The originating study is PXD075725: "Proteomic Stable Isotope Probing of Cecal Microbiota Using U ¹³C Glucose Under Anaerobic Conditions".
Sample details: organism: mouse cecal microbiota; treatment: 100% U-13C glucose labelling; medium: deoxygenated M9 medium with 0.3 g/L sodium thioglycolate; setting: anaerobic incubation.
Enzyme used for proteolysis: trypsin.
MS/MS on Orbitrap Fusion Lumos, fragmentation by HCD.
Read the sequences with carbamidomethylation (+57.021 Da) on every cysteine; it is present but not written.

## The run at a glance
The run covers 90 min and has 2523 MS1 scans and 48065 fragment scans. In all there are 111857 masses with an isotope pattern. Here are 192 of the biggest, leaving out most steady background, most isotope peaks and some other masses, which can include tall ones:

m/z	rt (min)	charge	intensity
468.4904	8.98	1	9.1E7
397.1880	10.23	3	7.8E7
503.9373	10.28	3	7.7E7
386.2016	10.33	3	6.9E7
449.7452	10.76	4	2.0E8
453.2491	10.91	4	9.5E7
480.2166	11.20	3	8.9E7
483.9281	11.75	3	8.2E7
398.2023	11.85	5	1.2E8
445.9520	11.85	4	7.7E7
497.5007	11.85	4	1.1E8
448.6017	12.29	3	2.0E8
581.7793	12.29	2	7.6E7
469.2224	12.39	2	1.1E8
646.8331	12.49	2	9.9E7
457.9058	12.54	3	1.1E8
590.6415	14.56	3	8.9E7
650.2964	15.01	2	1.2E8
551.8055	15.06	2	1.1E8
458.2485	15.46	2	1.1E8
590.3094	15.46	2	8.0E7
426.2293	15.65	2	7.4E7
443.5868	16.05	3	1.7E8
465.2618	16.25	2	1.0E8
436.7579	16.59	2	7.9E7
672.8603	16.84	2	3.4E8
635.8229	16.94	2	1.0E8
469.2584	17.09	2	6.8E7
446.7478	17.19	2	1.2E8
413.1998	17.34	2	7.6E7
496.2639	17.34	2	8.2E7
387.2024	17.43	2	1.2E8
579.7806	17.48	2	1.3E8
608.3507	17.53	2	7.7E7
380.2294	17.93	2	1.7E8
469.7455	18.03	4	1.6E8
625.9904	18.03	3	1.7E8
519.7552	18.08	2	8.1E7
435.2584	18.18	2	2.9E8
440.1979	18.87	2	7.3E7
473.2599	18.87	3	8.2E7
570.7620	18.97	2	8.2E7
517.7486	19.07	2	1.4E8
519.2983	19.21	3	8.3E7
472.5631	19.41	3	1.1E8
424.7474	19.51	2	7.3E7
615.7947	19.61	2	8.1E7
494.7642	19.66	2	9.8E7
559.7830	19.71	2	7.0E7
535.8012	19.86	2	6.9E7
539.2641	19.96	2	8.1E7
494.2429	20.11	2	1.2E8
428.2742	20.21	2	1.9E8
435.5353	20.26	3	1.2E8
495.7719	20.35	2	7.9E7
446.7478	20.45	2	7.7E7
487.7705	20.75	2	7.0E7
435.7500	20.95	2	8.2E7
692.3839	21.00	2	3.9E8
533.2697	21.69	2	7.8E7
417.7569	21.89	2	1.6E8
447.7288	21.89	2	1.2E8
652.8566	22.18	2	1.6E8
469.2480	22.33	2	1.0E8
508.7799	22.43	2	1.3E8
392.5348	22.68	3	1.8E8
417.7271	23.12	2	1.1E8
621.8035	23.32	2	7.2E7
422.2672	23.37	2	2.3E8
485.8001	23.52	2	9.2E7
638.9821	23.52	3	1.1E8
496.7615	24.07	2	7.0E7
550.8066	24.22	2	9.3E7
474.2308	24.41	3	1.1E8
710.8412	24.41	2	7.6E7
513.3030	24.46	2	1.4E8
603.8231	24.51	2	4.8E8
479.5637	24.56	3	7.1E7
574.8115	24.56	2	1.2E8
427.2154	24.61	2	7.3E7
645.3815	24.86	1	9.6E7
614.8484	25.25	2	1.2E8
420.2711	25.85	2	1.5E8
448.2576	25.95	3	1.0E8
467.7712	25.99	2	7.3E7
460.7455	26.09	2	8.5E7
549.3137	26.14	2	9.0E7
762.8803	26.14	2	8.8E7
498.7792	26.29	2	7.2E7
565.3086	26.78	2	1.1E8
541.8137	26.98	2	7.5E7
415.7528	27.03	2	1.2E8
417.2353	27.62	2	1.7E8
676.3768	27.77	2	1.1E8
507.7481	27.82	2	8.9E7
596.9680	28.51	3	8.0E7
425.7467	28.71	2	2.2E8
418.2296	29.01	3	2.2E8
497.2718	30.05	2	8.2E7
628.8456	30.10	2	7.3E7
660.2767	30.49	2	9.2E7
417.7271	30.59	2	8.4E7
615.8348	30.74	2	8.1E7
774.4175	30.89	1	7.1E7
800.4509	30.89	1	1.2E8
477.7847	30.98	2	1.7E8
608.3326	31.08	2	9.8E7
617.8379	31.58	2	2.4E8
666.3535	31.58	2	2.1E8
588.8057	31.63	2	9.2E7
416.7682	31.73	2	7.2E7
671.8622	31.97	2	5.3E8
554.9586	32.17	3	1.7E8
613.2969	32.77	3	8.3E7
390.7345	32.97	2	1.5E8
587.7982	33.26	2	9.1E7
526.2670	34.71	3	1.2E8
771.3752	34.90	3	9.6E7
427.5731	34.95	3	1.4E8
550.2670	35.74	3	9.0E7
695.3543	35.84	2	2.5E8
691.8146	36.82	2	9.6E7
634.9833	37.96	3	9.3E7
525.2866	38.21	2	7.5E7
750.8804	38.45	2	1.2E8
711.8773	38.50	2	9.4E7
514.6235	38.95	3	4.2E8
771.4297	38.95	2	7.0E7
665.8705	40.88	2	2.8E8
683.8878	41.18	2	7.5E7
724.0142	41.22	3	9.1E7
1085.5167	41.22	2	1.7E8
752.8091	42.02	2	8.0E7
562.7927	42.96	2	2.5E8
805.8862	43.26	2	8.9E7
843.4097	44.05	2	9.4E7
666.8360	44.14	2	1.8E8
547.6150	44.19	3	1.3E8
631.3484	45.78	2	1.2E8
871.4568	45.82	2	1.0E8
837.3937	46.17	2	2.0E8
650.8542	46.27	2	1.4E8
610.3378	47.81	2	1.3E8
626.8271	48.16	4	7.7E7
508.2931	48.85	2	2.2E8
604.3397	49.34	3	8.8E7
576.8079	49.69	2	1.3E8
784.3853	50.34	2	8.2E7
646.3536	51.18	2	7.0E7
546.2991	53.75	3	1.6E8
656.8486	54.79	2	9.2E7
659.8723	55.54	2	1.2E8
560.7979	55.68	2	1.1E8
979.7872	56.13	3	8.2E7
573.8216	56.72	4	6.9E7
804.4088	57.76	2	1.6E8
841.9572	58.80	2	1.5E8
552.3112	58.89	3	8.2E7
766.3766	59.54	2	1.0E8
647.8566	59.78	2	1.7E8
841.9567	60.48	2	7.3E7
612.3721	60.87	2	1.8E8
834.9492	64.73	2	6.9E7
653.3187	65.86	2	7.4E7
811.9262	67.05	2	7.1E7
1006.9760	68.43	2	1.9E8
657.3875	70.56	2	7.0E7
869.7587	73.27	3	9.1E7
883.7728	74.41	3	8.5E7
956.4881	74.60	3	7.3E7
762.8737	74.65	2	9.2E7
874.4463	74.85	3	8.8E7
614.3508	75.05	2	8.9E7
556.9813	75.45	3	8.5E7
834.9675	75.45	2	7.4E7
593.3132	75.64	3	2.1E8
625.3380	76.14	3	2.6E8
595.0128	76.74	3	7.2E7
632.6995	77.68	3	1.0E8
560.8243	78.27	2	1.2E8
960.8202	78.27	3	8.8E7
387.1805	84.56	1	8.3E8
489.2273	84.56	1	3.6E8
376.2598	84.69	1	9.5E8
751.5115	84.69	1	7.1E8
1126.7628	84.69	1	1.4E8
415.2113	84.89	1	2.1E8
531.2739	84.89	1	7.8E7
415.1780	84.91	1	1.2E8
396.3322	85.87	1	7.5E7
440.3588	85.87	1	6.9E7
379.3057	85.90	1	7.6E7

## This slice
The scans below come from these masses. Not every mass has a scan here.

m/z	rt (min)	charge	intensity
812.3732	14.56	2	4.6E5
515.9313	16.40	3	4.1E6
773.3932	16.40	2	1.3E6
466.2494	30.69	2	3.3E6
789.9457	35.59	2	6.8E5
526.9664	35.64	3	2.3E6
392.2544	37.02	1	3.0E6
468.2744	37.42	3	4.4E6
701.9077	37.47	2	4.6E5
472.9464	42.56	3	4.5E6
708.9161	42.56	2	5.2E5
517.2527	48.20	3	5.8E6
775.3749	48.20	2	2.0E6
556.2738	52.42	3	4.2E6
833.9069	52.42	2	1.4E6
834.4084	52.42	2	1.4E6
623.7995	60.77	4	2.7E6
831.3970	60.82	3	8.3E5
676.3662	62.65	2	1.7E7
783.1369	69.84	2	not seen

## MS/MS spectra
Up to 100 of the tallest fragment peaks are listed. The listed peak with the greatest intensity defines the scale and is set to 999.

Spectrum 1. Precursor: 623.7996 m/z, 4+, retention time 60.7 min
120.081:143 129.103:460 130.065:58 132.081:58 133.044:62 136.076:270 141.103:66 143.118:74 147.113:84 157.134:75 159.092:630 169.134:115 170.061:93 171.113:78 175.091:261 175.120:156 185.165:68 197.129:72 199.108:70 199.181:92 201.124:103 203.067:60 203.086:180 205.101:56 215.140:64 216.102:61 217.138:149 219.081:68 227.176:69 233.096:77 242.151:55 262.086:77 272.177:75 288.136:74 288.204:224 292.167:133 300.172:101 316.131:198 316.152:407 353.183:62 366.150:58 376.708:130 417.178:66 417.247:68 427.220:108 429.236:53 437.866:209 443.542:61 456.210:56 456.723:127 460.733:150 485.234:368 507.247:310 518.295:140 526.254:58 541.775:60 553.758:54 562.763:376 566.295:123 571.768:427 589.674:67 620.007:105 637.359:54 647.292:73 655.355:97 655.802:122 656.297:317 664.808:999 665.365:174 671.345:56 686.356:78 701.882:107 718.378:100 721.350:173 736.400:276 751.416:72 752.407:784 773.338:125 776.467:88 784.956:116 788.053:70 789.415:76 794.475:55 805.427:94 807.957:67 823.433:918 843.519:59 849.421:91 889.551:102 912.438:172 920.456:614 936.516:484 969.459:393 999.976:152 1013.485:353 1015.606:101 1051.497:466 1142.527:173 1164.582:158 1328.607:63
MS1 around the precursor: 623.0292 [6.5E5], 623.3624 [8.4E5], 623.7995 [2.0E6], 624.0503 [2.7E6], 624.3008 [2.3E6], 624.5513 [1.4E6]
Proposed peptides:
1. MAYKPTLDMLWETCPHTELR - 0.99
Annotation:
175.12: y1
288.20: y2
417.25: y3
518.30: y4
655.36: y5
752.41: y6
376.71: y6 2+
912.44: y7
456.72: y7 2+
1013.49: y8
507.25: y8 2+
1142.53: y9
571.77: y9 2+
1328.61: y10
664.81: y10 2+
443.54: y10 3+
721.35: y11 2+
999.98: y16 2+
203.09: b2
366.15: b3
805.43: b7
920.46: b8
460.73: b8 2+
1051.50: b9
526.25: b9 2+
1164.58: b10
562.76: y9-H2O 2+
655.80: y10-H2O 2+
656.30: y10-NH3 2+
175.09: a2
171.11: internal PT-CO
197.13: internal TL-H2O
199.11: internal PT
215.14: internal TL
262.09: internal TC
272.18: internal LW-CO
288.14: internal WE-CO
292.17: internal YK
300.17: internal LW
316.13: internal WE
417.18: internal WET
427.22: internal PTLD
671.35: internal PTLDML
133.04: immonium C(cam)
136.08: immonium Y
159.09: immonium W

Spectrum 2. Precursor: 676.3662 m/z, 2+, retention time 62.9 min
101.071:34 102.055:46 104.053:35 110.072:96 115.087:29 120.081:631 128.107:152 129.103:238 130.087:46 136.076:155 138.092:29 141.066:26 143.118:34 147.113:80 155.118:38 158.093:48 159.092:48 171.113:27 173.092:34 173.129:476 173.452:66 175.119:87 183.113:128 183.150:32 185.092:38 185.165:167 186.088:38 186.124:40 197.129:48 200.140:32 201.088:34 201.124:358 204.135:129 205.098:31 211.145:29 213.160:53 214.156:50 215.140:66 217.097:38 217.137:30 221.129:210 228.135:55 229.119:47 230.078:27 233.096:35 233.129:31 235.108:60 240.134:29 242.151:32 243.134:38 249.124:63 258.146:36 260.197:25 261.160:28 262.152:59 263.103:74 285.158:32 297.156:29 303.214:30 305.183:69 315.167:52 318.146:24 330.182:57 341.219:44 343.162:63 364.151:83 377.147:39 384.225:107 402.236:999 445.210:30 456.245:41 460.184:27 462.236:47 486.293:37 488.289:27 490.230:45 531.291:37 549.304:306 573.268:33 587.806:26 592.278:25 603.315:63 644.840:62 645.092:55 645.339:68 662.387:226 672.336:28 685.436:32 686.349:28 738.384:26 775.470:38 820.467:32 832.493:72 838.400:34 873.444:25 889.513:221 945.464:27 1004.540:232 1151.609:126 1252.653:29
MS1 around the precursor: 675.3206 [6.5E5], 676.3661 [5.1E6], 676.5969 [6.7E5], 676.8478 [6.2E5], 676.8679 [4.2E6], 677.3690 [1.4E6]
Proposed peptides:
1. VTFDGGILFPTGK - 0.99
Annotation:
147.11: y1
204.14: y2
305.18: y3
402.24: y4
549.30: y5
662.39: y6
775.47: y7
832.49: y8
889.51: y9
1004.54: y10
1151.61: y11
1252.65: y12
201.12: b2
129.10: y1-H2O
130.09: y1-NH3
186.12: y2-H2O
384.23: y4-H2O
531.29: y5-H2O
183.11: b2-H2O
330.18: b3-H2O
445.21: b4-H2O
672.34: b7-H2O
173.13: a2
143.12: internal GI-CO
171.11: internal GI
221.13: internal TF-CO
228.14: internal GGI
230.08: internal DGG
235.11: internal FD-CO
249.12: internal TF
261.16: internal LF
263.10: internal FD
341.22: internal GGIL
343.16: internal DGGI
364.15: internal TFD
377.15: internal FDGG
120.08: immonium F

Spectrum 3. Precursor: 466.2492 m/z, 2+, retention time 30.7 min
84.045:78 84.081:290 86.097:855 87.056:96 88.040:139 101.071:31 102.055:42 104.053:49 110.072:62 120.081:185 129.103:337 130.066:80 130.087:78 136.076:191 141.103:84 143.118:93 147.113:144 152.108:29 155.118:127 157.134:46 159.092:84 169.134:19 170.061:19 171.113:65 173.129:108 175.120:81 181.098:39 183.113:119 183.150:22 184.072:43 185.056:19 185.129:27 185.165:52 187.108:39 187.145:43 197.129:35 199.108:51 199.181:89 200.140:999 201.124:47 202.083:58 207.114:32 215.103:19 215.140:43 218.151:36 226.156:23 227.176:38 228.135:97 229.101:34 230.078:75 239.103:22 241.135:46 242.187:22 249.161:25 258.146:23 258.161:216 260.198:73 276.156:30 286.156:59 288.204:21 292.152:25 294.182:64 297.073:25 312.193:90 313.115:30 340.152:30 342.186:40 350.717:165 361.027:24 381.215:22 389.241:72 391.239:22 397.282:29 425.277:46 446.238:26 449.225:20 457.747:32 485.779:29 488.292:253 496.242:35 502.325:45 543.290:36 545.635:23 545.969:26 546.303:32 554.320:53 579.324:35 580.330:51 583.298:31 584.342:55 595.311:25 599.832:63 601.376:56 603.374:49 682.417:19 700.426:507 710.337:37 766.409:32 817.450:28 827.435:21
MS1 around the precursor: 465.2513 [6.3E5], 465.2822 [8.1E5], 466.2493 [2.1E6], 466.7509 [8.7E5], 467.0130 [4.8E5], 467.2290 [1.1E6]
Proposed peptides:
1. NDTLPMLK - 0.98
Annotation:
147.11: y1
260.20: y2
391.24: y3
488.29: y4
601.38: y5
817.45: y7
230.08: b2
129.10: y1-H2O
130.09: y1-NH3
242.19: y2-H2O
313.12: b3-H2O
87.06: a1
202.08: a2
294.18: internal TLP-H2O
312.19: internal TLP
342.19: internal LPM
84.08: immonium K-NH3
86.10: immonium L/I
88.04: immonium D
104.05: immonium M

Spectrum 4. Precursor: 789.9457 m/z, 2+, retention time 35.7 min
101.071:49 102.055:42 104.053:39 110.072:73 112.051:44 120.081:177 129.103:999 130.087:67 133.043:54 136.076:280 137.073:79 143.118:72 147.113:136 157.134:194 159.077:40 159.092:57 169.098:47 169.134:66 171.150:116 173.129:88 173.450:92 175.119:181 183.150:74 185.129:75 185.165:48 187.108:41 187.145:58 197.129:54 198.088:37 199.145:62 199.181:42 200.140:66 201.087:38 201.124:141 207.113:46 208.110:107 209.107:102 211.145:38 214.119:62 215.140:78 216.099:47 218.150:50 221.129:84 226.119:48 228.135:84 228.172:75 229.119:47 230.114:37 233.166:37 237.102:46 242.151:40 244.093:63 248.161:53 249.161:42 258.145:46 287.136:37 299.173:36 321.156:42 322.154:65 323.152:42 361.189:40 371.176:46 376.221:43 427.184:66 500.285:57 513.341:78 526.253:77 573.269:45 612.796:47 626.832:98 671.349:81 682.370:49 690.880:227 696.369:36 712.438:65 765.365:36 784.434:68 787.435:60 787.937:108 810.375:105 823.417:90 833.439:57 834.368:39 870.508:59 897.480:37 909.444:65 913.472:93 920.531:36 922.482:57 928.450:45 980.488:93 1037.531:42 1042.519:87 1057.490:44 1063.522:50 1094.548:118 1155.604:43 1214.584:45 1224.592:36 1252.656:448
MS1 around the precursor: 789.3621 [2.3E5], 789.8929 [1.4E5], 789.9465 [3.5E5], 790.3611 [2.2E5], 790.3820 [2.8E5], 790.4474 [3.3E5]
Proposed peptides:
1. VVKPLEELGNPVER - 0.99
Annotation:
175.12: y1
500.29: y4
671.35: y6
784.43: y7
913.47: y8
1042.52: y9
1155.60: y10
1252.66: y11
626.83: y11 2+
690.88: y12 2+
199.15: b2
287.14: y2-NH3
682.37: y12-NH3 2+
171.15: a2
102.06: immonium E

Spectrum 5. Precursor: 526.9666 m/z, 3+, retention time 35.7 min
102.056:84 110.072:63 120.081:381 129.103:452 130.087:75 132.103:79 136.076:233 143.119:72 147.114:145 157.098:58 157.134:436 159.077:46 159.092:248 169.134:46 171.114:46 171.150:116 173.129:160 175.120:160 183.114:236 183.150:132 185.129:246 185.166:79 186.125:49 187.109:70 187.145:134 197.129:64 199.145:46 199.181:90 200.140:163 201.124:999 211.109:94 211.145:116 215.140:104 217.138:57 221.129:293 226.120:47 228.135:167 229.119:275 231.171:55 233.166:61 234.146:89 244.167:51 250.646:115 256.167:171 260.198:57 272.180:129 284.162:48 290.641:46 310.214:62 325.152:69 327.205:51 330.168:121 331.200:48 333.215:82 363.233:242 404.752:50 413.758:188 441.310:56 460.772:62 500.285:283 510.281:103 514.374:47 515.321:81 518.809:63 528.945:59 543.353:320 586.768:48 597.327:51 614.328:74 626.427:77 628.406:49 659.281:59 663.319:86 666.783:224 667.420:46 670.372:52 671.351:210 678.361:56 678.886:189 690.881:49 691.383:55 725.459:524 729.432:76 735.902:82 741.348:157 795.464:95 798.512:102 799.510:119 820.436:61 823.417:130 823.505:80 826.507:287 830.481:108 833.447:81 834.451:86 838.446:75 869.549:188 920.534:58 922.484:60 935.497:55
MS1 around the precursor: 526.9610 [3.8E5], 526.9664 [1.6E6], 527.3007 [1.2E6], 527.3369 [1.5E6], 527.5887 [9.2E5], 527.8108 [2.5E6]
Same neutral mass as scan 4, at another charge and at about the same time. Recurring here: scan 4's b2, y1, y4, y6 and y12 2+.
Proposed peptides:
1. VVKPLEELGNPVER - 0.90
Annotation:
175.12: y1
500.29: y4
250.65: y4 2+
614.33: y5
671.35: y6
690.88: y12 2+
199.15: b2
795.46: b7
310.21: b3-NH3
171.15: a2
102.06: immonium E
691.38: y12 2+ iso1
Probably co-isolated: DITPILASPK, charge 2, m/z 527.81; its peaks: y1 147.11, b2 229.12, y2 244.17, b3 330.17, y3 331.20, y5 515.32, y6 628.41, y7 725.46, y8 826.51

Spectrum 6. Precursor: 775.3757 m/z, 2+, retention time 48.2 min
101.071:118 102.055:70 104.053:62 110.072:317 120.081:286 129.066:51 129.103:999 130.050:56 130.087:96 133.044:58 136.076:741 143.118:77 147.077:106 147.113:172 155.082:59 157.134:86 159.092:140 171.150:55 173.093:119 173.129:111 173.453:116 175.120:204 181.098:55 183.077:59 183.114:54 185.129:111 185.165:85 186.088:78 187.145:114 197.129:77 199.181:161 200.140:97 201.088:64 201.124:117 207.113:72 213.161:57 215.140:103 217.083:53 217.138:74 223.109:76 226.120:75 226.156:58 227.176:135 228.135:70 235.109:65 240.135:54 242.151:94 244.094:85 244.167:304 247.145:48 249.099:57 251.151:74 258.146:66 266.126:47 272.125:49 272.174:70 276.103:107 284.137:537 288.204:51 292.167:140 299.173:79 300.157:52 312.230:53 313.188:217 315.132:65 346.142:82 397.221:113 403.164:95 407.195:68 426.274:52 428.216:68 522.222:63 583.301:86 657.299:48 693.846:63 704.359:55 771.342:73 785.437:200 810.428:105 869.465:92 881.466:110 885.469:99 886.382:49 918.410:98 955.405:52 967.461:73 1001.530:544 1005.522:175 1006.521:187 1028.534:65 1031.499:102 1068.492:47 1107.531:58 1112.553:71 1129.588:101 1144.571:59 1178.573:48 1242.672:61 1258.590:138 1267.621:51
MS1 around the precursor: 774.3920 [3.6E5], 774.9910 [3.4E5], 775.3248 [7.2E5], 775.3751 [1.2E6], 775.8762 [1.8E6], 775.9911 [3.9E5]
Proposed peptides:
1. YKDDFAGGIWIHQ - 0.99
Annotation:
147.08: y1
284.14: y2
397.22: y3
583.30: y4
810.43: y7
881.47: y8
1028.53: y9
1258.59: y11
693.85: y12 2+
292.17: b2
407.20: b3
522.22: b4
967.46: b9
129.07: y1-H2O
130.05: y1-NH3
266.13: y2-H2O
186.09: internal AGG
228.14: internal GGI
299.17: internal AGGI
101.07: immonium Q
110.07: immonium H
120.08: immonium F
136.08: immonium Y
159.09: immonium W

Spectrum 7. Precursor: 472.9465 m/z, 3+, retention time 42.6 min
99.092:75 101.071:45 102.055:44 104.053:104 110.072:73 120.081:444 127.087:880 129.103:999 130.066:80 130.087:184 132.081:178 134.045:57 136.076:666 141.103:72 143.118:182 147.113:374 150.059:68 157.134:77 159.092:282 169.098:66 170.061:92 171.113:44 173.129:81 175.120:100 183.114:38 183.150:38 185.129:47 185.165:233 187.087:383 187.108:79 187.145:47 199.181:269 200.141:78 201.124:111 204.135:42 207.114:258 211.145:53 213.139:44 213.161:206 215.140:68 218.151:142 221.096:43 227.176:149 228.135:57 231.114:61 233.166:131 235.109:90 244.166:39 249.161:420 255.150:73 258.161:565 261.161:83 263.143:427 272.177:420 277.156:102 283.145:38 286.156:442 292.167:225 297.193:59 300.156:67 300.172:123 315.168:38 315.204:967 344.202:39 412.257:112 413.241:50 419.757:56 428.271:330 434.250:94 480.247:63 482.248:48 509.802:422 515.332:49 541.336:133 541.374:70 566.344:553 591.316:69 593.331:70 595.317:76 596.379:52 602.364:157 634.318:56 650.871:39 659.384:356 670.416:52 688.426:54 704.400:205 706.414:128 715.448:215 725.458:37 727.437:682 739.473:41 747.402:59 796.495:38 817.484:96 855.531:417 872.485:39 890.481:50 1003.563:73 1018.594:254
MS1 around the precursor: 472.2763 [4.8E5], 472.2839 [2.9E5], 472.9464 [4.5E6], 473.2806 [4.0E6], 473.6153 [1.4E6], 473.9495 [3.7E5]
Proposed peptides:
1. VWIYKGE[Methyl]VLPAK - 0.85
Annotation:
147.11: y1
218.15: y2
315.20: y3
670.42: y6
727.44: y7
855.53: y8
428.27: y8 2+
1018.59: y9
509.80: y9 2+
566.34: y10 2+
659.38: y11 2+
286.16: b2
890.48: b7
129.10: y1-H2O
130.09: y1-NH3
200.14: y2-H2O
201.12: y2-NH3
297.19: y3-H2O
419.76: y8-NH3 2+
650.87: y11-NH3 2+
258.16: a2
141.10: internal PA-CO
169.10: internal PA
183.15: internal LP-CO
185.17: internal VL-CO
211.15: internal LP
213.16: internal VL
249.16: internal IY-CO
272.18: internal WI-CO
277.16: internal IY
292.17: internal YK
300.16: internal GE[Methyl]V
300.17: internal WI
413.24: internal GE[Methyl]VL
136.08: immonium Y
159.09: immonium W

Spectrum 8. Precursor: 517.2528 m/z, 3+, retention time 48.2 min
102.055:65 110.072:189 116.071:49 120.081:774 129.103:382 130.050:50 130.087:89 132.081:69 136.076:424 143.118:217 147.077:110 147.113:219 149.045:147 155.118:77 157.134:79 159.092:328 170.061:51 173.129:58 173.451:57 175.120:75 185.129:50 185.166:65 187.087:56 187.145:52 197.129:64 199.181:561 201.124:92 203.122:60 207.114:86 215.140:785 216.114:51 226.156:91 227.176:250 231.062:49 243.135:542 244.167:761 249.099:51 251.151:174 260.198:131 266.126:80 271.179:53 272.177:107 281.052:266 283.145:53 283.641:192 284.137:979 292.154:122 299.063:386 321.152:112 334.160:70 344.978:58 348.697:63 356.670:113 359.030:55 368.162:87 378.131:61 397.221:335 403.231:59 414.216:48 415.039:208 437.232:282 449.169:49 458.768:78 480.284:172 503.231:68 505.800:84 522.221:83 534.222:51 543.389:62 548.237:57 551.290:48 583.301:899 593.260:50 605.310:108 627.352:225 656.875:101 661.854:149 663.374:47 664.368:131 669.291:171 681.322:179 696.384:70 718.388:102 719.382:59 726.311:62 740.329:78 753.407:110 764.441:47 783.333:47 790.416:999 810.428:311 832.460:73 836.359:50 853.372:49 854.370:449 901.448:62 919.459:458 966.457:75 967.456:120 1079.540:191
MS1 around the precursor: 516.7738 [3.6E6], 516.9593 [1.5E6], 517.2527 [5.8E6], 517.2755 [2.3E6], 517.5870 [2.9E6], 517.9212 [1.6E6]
Same neutral mass as scan 6, in a different charge state and at about the same time. Recurring here: scan 6's b4, b9, y1, y2, y3, y4 and y7.
Proposed peptides:
1. YKDDFAGGIWIHQ - 0.99
Annotation:
147.08: y1
284.14: y2
397.22: y3
583.30: y4
292.15: y4 2+
696.38: y5
348.70: y5 2+
753.41: y6
810.43: y7
522.22: b4
669.29: b5
740.33: b6
854.37: b8
967.46: b9
130.05: y1-NH3
266.13: y2-H2O
283.64: y4-NH3 2+
836.36: b8-H2O
378.13: internal DDF
414.22: internal GGIW
437.23: internal WIH
449.17: internal DDFA
110.07: immonium H
120.08: immonium F
136.08: immonium Y
159.09: immonium W

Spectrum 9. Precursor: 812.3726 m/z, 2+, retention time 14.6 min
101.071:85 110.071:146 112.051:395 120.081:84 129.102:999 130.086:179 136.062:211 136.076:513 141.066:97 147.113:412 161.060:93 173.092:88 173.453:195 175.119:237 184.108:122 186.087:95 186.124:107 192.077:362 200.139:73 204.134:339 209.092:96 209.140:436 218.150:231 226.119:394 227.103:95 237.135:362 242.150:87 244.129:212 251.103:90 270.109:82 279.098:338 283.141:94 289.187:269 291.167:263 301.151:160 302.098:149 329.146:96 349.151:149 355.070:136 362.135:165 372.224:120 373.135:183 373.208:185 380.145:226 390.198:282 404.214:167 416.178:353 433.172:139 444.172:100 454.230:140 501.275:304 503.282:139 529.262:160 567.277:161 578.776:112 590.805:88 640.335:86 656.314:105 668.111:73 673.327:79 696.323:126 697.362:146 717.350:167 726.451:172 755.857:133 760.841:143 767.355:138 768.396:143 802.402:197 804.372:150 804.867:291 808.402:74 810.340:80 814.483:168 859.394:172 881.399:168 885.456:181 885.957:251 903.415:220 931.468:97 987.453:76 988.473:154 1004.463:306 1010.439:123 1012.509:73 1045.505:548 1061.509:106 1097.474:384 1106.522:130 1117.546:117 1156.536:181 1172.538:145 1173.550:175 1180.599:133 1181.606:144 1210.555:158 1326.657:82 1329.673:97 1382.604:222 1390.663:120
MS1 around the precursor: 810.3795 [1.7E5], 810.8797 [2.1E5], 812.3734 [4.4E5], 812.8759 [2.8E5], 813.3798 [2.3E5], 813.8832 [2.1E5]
Proposed peptides:
1. YDTAQGGYAGHIGEGK - 0.99
Annotation:
147.11: y1
204.13: y2
390.20: y4
503.28: y5
640.34: y6
697.36: y7
768.40: y8
931.47: y9
1045.51: y11
673.33: y14 2+
279.10: b2
380.15: b3
129.10: y1-H2O
130.09: y1-NH3
186.12: y2-H2O
1156.54: y12-NH3
578.78: y12-NH3 2+
362.14: b3-H2O
433.17: b4-H2O
251.10: a2
349.15: internal GGYA
101.07: immonium Q
110.07: immonium H
136.08: immonium Y
Probably co-isolated: DKGDLSENAEYDAAK, charge 2, m/z 813.37; its peaks: y2 218.15, b2 244.13, y3 289.19, b3 301.15, y4 404.21, b4 416.18, b5 529.26, y5 567.28, y6 696.32, y7 767.36, y8 881.40, y9 1010.44, y10 1097.47, y11 1210.56, y13 1382.60

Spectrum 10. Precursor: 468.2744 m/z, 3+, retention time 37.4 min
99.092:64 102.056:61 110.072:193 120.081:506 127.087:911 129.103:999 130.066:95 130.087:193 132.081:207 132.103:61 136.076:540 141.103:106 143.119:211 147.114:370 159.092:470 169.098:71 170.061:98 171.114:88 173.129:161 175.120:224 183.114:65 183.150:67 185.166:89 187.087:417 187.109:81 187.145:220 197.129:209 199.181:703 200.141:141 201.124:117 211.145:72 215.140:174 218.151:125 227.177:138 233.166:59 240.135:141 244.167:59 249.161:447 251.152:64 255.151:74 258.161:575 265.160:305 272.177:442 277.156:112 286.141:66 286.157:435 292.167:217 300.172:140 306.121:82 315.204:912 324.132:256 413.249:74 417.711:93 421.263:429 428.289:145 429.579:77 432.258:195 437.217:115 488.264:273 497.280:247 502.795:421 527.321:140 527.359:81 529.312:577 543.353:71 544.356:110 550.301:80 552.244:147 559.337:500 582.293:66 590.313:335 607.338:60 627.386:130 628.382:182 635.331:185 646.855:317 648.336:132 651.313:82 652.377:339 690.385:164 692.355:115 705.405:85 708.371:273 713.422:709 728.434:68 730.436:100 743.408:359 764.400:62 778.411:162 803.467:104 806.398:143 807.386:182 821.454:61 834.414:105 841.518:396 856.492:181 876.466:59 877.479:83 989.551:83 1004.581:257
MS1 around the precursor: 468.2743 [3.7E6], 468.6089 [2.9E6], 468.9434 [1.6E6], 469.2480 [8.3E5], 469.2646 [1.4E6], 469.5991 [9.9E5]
Against scan 7, this peptide measures about 14.02 Da lighter. Recurring here: scan 7's b2, y1, y2 and y3. Moved by the same mass, divided by the ion's charge: that scan's b7 to 876.47, y7 to 713.42, y8 to 841.52, y8 2+ to 421.26, y9 to 1004.58.
Proposed peptides:
1. VWIYKGEVLPAK - 0.99
Annotation:
147.11: y1
218.15: y2
315.20: y3
428.29: y4
527.36: y5
713.42: y7
841.52: y8
421.26: y8 2+
1004.58: y9
502.80: y9 2+
559.34: y10 2+
652.38: y11 2+
286.16: b2
876.47: b7
129.10: y1-H2O
130.09: y1-NH3
200.14: y2-H2O
201.12: y2-NH3
258.16: a2
286.14: internal GEV
102.06: immonium E
136.08: immonium Y
159.09: immonium W

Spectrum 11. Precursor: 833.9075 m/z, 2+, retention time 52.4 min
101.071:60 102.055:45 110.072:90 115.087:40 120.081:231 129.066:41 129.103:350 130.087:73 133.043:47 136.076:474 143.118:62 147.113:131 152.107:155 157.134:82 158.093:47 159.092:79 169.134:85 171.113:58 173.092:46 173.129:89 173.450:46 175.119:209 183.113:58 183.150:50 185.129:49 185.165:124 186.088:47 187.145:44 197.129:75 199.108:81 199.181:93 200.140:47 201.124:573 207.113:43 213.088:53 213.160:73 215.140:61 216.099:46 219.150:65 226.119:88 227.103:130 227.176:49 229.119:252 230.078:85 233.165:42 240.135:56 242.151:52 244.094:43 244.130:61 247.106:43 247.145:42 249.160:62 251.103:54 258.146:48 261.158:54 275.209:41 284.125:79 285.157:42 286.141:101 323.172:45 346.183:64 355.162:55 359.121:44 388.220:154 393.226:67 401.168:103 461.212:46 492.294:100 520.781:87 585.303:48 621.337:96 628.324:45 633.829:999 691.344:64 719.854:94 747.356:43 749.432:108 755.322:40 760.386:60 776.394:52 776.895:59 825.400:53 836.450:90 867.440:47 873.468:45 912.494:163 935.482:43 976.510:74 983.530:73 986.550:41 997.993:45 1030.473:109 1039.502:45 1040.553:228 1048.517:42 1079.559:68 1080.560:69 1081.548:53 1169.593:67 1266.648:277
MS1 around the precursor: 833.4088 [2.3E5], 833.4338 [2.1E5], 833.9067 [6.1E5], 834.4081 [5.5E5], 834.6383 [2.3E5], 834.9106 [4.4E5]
Proposed peptides:
1. DLGDPEGAYKEVFAR - 0.99
Annotation:
175.12: y1
393.23: y3
492.29: y4
621.34: y5
749.43: y6
912.49: y7
983.53: y8
1040.55: y9
520.78: y9 2+
1169.59: y10
585.30: y10 2+
1266.65: y11
633.83: y11 2+
691.34: y12 2+
719.85: y13 2+
776.39: y14 2+
229.12: b2
286.14: b3
401.17: b4
755.32: b8
158.09: y1-NH3
201.12: a2
258.15: a3
825.40: parent-NH3 2+
101.07: internal GA-CO
129.07: internal GA
199.11: internal PE-CO
213.09: internal DP
219.15: internal VF-CO
227.10: internal PE
247.15: internal VF
284.13: internal PEG
355.16: internal PEGA
102.06: immonium E
120.08: immonium F
136.08: immonium Y
776.90: y14 2+ iso1
Probably co-isolated: LGNTYELLSGVEPGSK, charge 2, m/z 832.43; its peaks: y1 147.11, b2 171.11, b3 285.16, y4 388.22, y8 760.39, y9 873.47, y10 986.55

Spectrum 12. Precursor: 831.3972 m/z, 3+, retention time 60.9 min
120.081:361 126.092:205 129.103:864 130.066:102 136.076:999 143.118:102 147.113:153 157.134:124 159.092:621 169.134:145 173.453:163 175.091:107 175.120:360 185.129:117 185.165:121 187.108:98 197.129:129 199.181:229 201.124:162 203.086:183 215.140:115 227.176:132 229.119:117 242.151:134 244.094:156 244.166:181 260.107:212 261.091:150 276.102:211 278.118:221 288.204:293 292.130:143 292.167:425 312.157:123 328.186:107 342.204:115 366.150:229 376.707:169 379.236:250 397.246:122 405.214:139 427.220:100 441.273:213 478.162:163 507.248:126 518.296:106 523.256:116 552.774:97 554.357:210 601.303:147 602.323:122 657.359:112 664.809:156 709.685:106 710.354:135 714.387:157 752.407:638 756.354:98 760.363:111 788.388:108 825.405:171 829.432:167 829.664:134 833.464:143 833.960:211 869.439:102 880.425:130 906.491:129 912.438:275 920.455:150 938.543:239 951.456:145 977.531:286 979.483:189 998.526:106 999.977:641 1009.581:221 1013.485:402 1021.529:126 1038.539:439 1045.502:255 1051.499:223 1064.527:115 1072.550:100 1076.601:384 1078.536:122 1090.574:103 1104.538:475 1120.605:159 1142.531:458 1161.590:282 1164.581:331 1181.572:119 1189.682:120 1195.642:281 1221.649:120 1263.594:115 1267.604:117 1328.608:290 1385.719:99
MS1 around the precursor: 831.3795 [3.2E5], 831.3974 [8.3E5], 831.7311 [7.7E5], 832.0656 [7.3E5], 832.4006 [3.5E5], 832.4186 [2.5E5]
The same neutral mass as scan 1, in a different charge state and at about the same time. The peaks in common include that scan's y6 2+, y7, y8, y8 2+, y9, y10, y10 2+ and y16 2+.
Proposed peptides:
1. MAYKPTLDMLWETCPHTELR - 0.99
Annotation:
175.12: y1
288.20: y2
518.30: y4
752.41: y6
376.71: y6 2+
912.44: y7
1013.49: y8
507.25: y8 2+
1142.53: y9
1328.61: y10
664.81: y10 2+
951.46: y15 2+
999.98: y16 2+
709.69: y17 3+
203.09: b2
366.15: b3
920.46: b8
1051.50: b9
1164.58: b10
175.09: a2
825.41: parent-H2O 3+
427.22: internal PTLD
136.08: immonium Y
159.09: immonium W

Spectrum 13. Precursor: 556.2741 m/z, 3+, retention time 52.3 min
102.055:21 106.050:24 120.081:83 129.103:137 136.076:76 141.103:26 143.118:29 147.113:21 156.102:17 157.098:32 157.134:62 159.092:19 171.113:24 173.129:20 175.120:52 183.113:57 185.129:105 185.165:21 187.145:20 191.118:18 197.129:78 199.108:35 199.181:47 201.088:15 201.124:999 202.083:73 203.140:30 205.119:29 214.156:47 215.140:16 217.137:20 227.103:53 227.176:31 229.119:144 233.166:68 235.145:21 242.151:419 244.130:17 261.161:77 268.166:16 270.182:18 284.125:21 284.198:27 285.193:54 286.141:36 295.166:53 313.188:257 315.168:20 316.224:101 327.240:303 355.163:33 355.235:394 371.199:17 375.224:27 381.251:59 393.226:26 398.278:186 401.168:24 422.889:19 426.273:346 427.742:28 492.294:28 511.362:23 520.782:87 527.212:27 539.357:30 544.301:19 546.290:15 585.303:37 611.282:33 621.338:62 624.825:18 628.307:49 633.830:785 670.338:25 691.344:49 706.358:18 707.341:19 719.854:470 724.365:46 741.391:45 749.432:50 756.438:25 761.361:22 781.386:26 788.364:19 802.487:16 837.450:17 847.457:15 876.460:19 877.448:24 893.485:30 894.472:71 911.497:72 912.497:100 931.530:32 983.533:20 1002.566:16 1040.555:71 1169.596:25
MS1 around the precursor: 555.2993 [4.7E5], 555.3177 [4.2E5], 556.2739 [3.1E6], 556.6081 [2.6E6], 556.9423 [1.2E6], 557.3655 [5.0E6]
The same neutral mass as scan 11, in a different charge state and at about the same time. The peaks in common include scan 11's y8, y9, y9 2+, y10, y10 2+, y11 2+, y12 2+ and y13 2+.
Proposed peptides:
1. DLGDPEGAYKEVFAR - 0.99
Annotation:
175.12: y1
393.23: y3
492.29: y4
621.34: y5
749.43: y6
375.22: y6 2+
912.50: y7
983.53: y8
1040.56: y9
520.78: y9 2+
1169.60: y10
585.30: y10 2+
633.83: y11 2+
691.34: y12 2+
719.85: y13 2+
229.12: b2
286.14: b3
401.17: b4
624.83: y11-H2O 2+
201.12: a2
143.12: internal LG-CO
171.11: internal LG
199.11: internal PE-CO
227.10: internal PE
284.13: internal PEG
355.16: internal PEGA
102.06: immonium E
120.08: immonium F
136.08: immonium Y

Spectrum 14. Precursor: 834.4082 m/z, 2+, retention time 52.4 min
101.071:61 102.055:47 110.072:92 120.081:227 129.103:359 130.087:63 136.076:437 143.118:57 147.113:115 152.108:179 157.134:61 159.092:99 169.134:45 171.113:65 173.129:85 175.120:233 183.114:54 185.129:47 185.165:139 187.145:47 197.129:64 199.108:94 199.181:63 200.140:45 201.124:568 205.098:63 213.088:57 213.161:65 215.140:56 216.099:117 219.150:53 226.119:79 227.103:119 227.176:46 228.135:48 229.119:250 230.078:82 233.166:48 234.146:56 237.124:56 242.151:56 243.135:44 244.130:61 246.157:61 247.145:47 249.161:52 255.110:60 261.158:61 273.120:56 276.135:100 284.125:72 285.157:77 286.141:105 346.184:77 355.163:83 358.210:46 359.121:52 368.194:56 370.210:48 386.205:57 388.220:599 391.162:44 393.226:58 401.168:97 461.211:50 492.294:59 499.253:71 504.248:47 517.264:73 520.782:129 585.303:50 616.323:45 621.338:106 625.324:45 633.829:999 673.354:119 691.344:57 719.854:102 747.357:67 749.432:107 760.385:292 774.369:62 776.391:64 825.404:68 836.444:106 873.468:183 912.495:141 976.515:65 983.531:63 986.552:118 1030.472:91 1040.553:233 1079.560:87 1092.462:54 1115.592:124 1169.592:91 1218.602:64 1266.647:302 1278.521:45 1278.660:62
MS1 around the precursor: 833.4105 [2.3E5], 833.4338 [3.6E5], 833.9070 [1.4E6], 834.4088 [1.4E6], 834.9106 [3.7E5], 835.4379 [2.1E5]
Proposed peptides:
1. DLGDPEGAYKEVFAR with an M+1 precursor - 0.99
Annotation:
175.12: y1
246.16: y2
393.23: y3
492.29: y4
621.34: y5
749.43: y6
912.50: y7
983.53: y8
1040.55: y9
520.78: y9 2+
1169.59: y10
585.30: y10 2+
1266.65: y11
633.83: y11 2+
691.34: y12 2+
719.85: y13 2+
776.39: y14 2+
229.12: b2
286.14: b3
401.17: b4
201.12: a2
825.40: parent-NH3 2+
143.12: internal LG-CO
171.11: internal LG
199.11: internal PE-CO
213.09: internal DP
219.15: internal VF-CO
227.10: internal PE
247.15: internal VF
284.13: internal PEG
355.16: internal PEGA
102.06: immonium E
120.08: immonium F
136.08: immonium Y

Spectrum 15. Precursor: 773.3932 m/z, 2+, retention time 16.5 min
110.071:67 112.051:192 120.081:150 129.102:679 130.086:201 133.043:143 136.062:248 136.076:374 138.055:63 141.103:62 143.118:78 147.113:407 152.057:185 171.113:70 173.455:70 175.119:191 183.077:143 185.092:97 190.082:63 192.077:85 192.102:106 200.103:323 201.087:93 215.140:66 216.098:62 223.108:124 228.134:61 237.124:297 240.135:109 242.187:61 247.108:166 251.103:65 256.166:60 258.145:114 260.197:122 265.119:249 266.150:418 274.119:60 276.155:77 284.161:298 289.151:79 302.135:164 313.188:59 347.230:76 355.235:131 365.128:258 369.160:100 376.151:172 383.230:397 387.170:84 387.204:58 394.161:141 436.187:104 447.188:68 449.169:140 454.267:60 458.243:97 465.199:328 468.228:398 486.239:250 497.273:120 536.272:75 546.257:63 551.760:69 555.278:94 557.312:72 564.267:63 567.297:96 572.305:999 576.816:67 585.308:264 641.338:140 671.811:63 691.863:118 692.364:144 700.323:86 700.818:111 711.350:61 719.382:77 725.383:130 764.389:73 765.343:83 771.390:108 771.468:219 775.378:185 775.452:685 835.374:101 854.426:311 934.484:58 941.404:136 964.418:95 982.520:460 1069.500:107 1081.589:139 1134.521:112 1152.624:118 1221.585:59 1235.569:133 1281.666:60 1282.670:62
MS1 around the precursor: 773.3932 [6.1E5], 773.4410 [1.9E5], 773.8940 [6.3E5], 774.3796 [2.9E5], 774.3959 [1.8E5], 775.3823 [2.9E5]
Proposed peptides:
1. YTEAVKEYNTSIK - 0.99
Annotation:
147.11: y1
260.20: y2
347.23: y3
725.38: y6
854.43: y7
982.52: y8
1081.59: y9
1152.62: y10
576.82: y10 2+
1281.67: y11
641.34: y11 2+
691.86: y12 2+
265.12: b2
394.16: b3
465.20: b4
564.27: b5
692.36: b6
129.10: y1-H2O
130.09: y1-NH3
242.19: y2-H2O
247.11: b2-H2O
376.15: b3-H2O
447.19: b4-H2O
546.26: b5-H2O
237.12: a2
536.27: a5
764.39: parent-H2O 2+
302.14: internal TEA
136.08: immonium Y
1282.67: y11 iso1

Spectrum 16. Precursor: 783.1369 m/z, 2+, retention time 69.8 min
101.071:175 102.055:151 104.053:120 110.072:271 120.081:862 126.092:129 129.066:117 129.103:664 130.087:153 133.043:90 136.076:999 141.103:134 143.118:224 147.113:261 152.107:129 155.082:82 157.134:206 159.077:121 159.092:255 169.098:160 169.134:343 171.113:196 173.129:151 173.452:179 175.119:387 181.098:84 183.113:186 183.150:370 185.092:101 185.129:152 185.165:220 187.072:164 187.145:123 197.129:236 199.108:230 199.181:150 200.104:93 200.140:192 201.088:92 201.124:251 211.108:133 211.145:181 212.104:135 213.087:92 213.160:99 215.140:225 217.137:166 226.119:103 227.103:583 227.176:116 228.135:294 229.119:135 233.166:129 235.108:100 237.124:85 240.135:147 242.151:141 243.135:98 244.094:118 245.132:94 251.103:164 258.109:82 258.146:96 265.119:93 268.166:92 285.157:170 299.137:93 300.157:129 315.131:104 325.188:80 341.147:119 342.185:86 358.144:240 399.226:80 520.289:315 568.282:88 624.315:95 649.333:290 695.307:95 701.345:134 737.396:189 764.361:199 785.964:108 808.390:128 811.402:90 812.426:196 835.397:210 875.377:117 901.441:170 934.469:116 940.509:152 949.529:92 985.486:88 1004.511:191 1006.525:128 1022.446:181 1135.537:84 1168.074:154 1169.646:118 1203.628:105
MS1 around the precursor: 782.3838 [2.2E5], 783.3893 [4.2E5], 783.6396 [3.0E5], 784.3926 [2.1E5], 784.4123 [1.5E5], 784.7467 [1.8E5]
Proposed peptides: none found

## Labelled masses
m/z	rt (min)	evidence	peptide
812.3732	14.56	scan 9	YDTAQGGYAGHIGEGK
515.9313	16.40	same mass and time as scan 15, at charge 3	YTEAVKEYNTSIK
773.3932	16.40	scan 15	YTEAVKEYNTSIK
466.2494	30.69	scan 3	NDTLPMLK
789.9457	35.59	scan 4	VVKPLEELGNPVER
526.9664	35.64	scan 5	VVKPLEELGNPVER
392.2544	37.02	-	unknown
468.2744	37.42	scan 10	VWIYKGEVLPAK
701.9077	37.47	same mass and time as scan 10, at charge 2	VWIYKGEVLPAK
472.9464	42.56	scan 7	VWIYKGE[Methyl]VLPAK
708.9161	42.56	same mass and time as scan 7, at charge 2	VWIYKGE[Methyl]VLPAK
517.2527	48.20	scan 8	YKDDFAGGIWIHQ
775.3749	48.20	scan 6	YKDDFAGGIWIHQ
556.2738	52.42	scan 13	DLGDPEGAYKEVFAR
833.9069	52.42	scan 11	DLGDPEGAYKEVFAR
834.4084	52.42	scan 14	DLGDPEGAYKEVFAR with an M+1 precursor
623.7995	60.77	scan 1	MAYKPTLDMLWETCPHTELR
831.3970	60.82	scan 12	MAYKPTLDMLWETCPHTELR
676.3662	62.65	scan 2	VTFDGGILFPTGK
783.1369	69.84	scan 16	unknown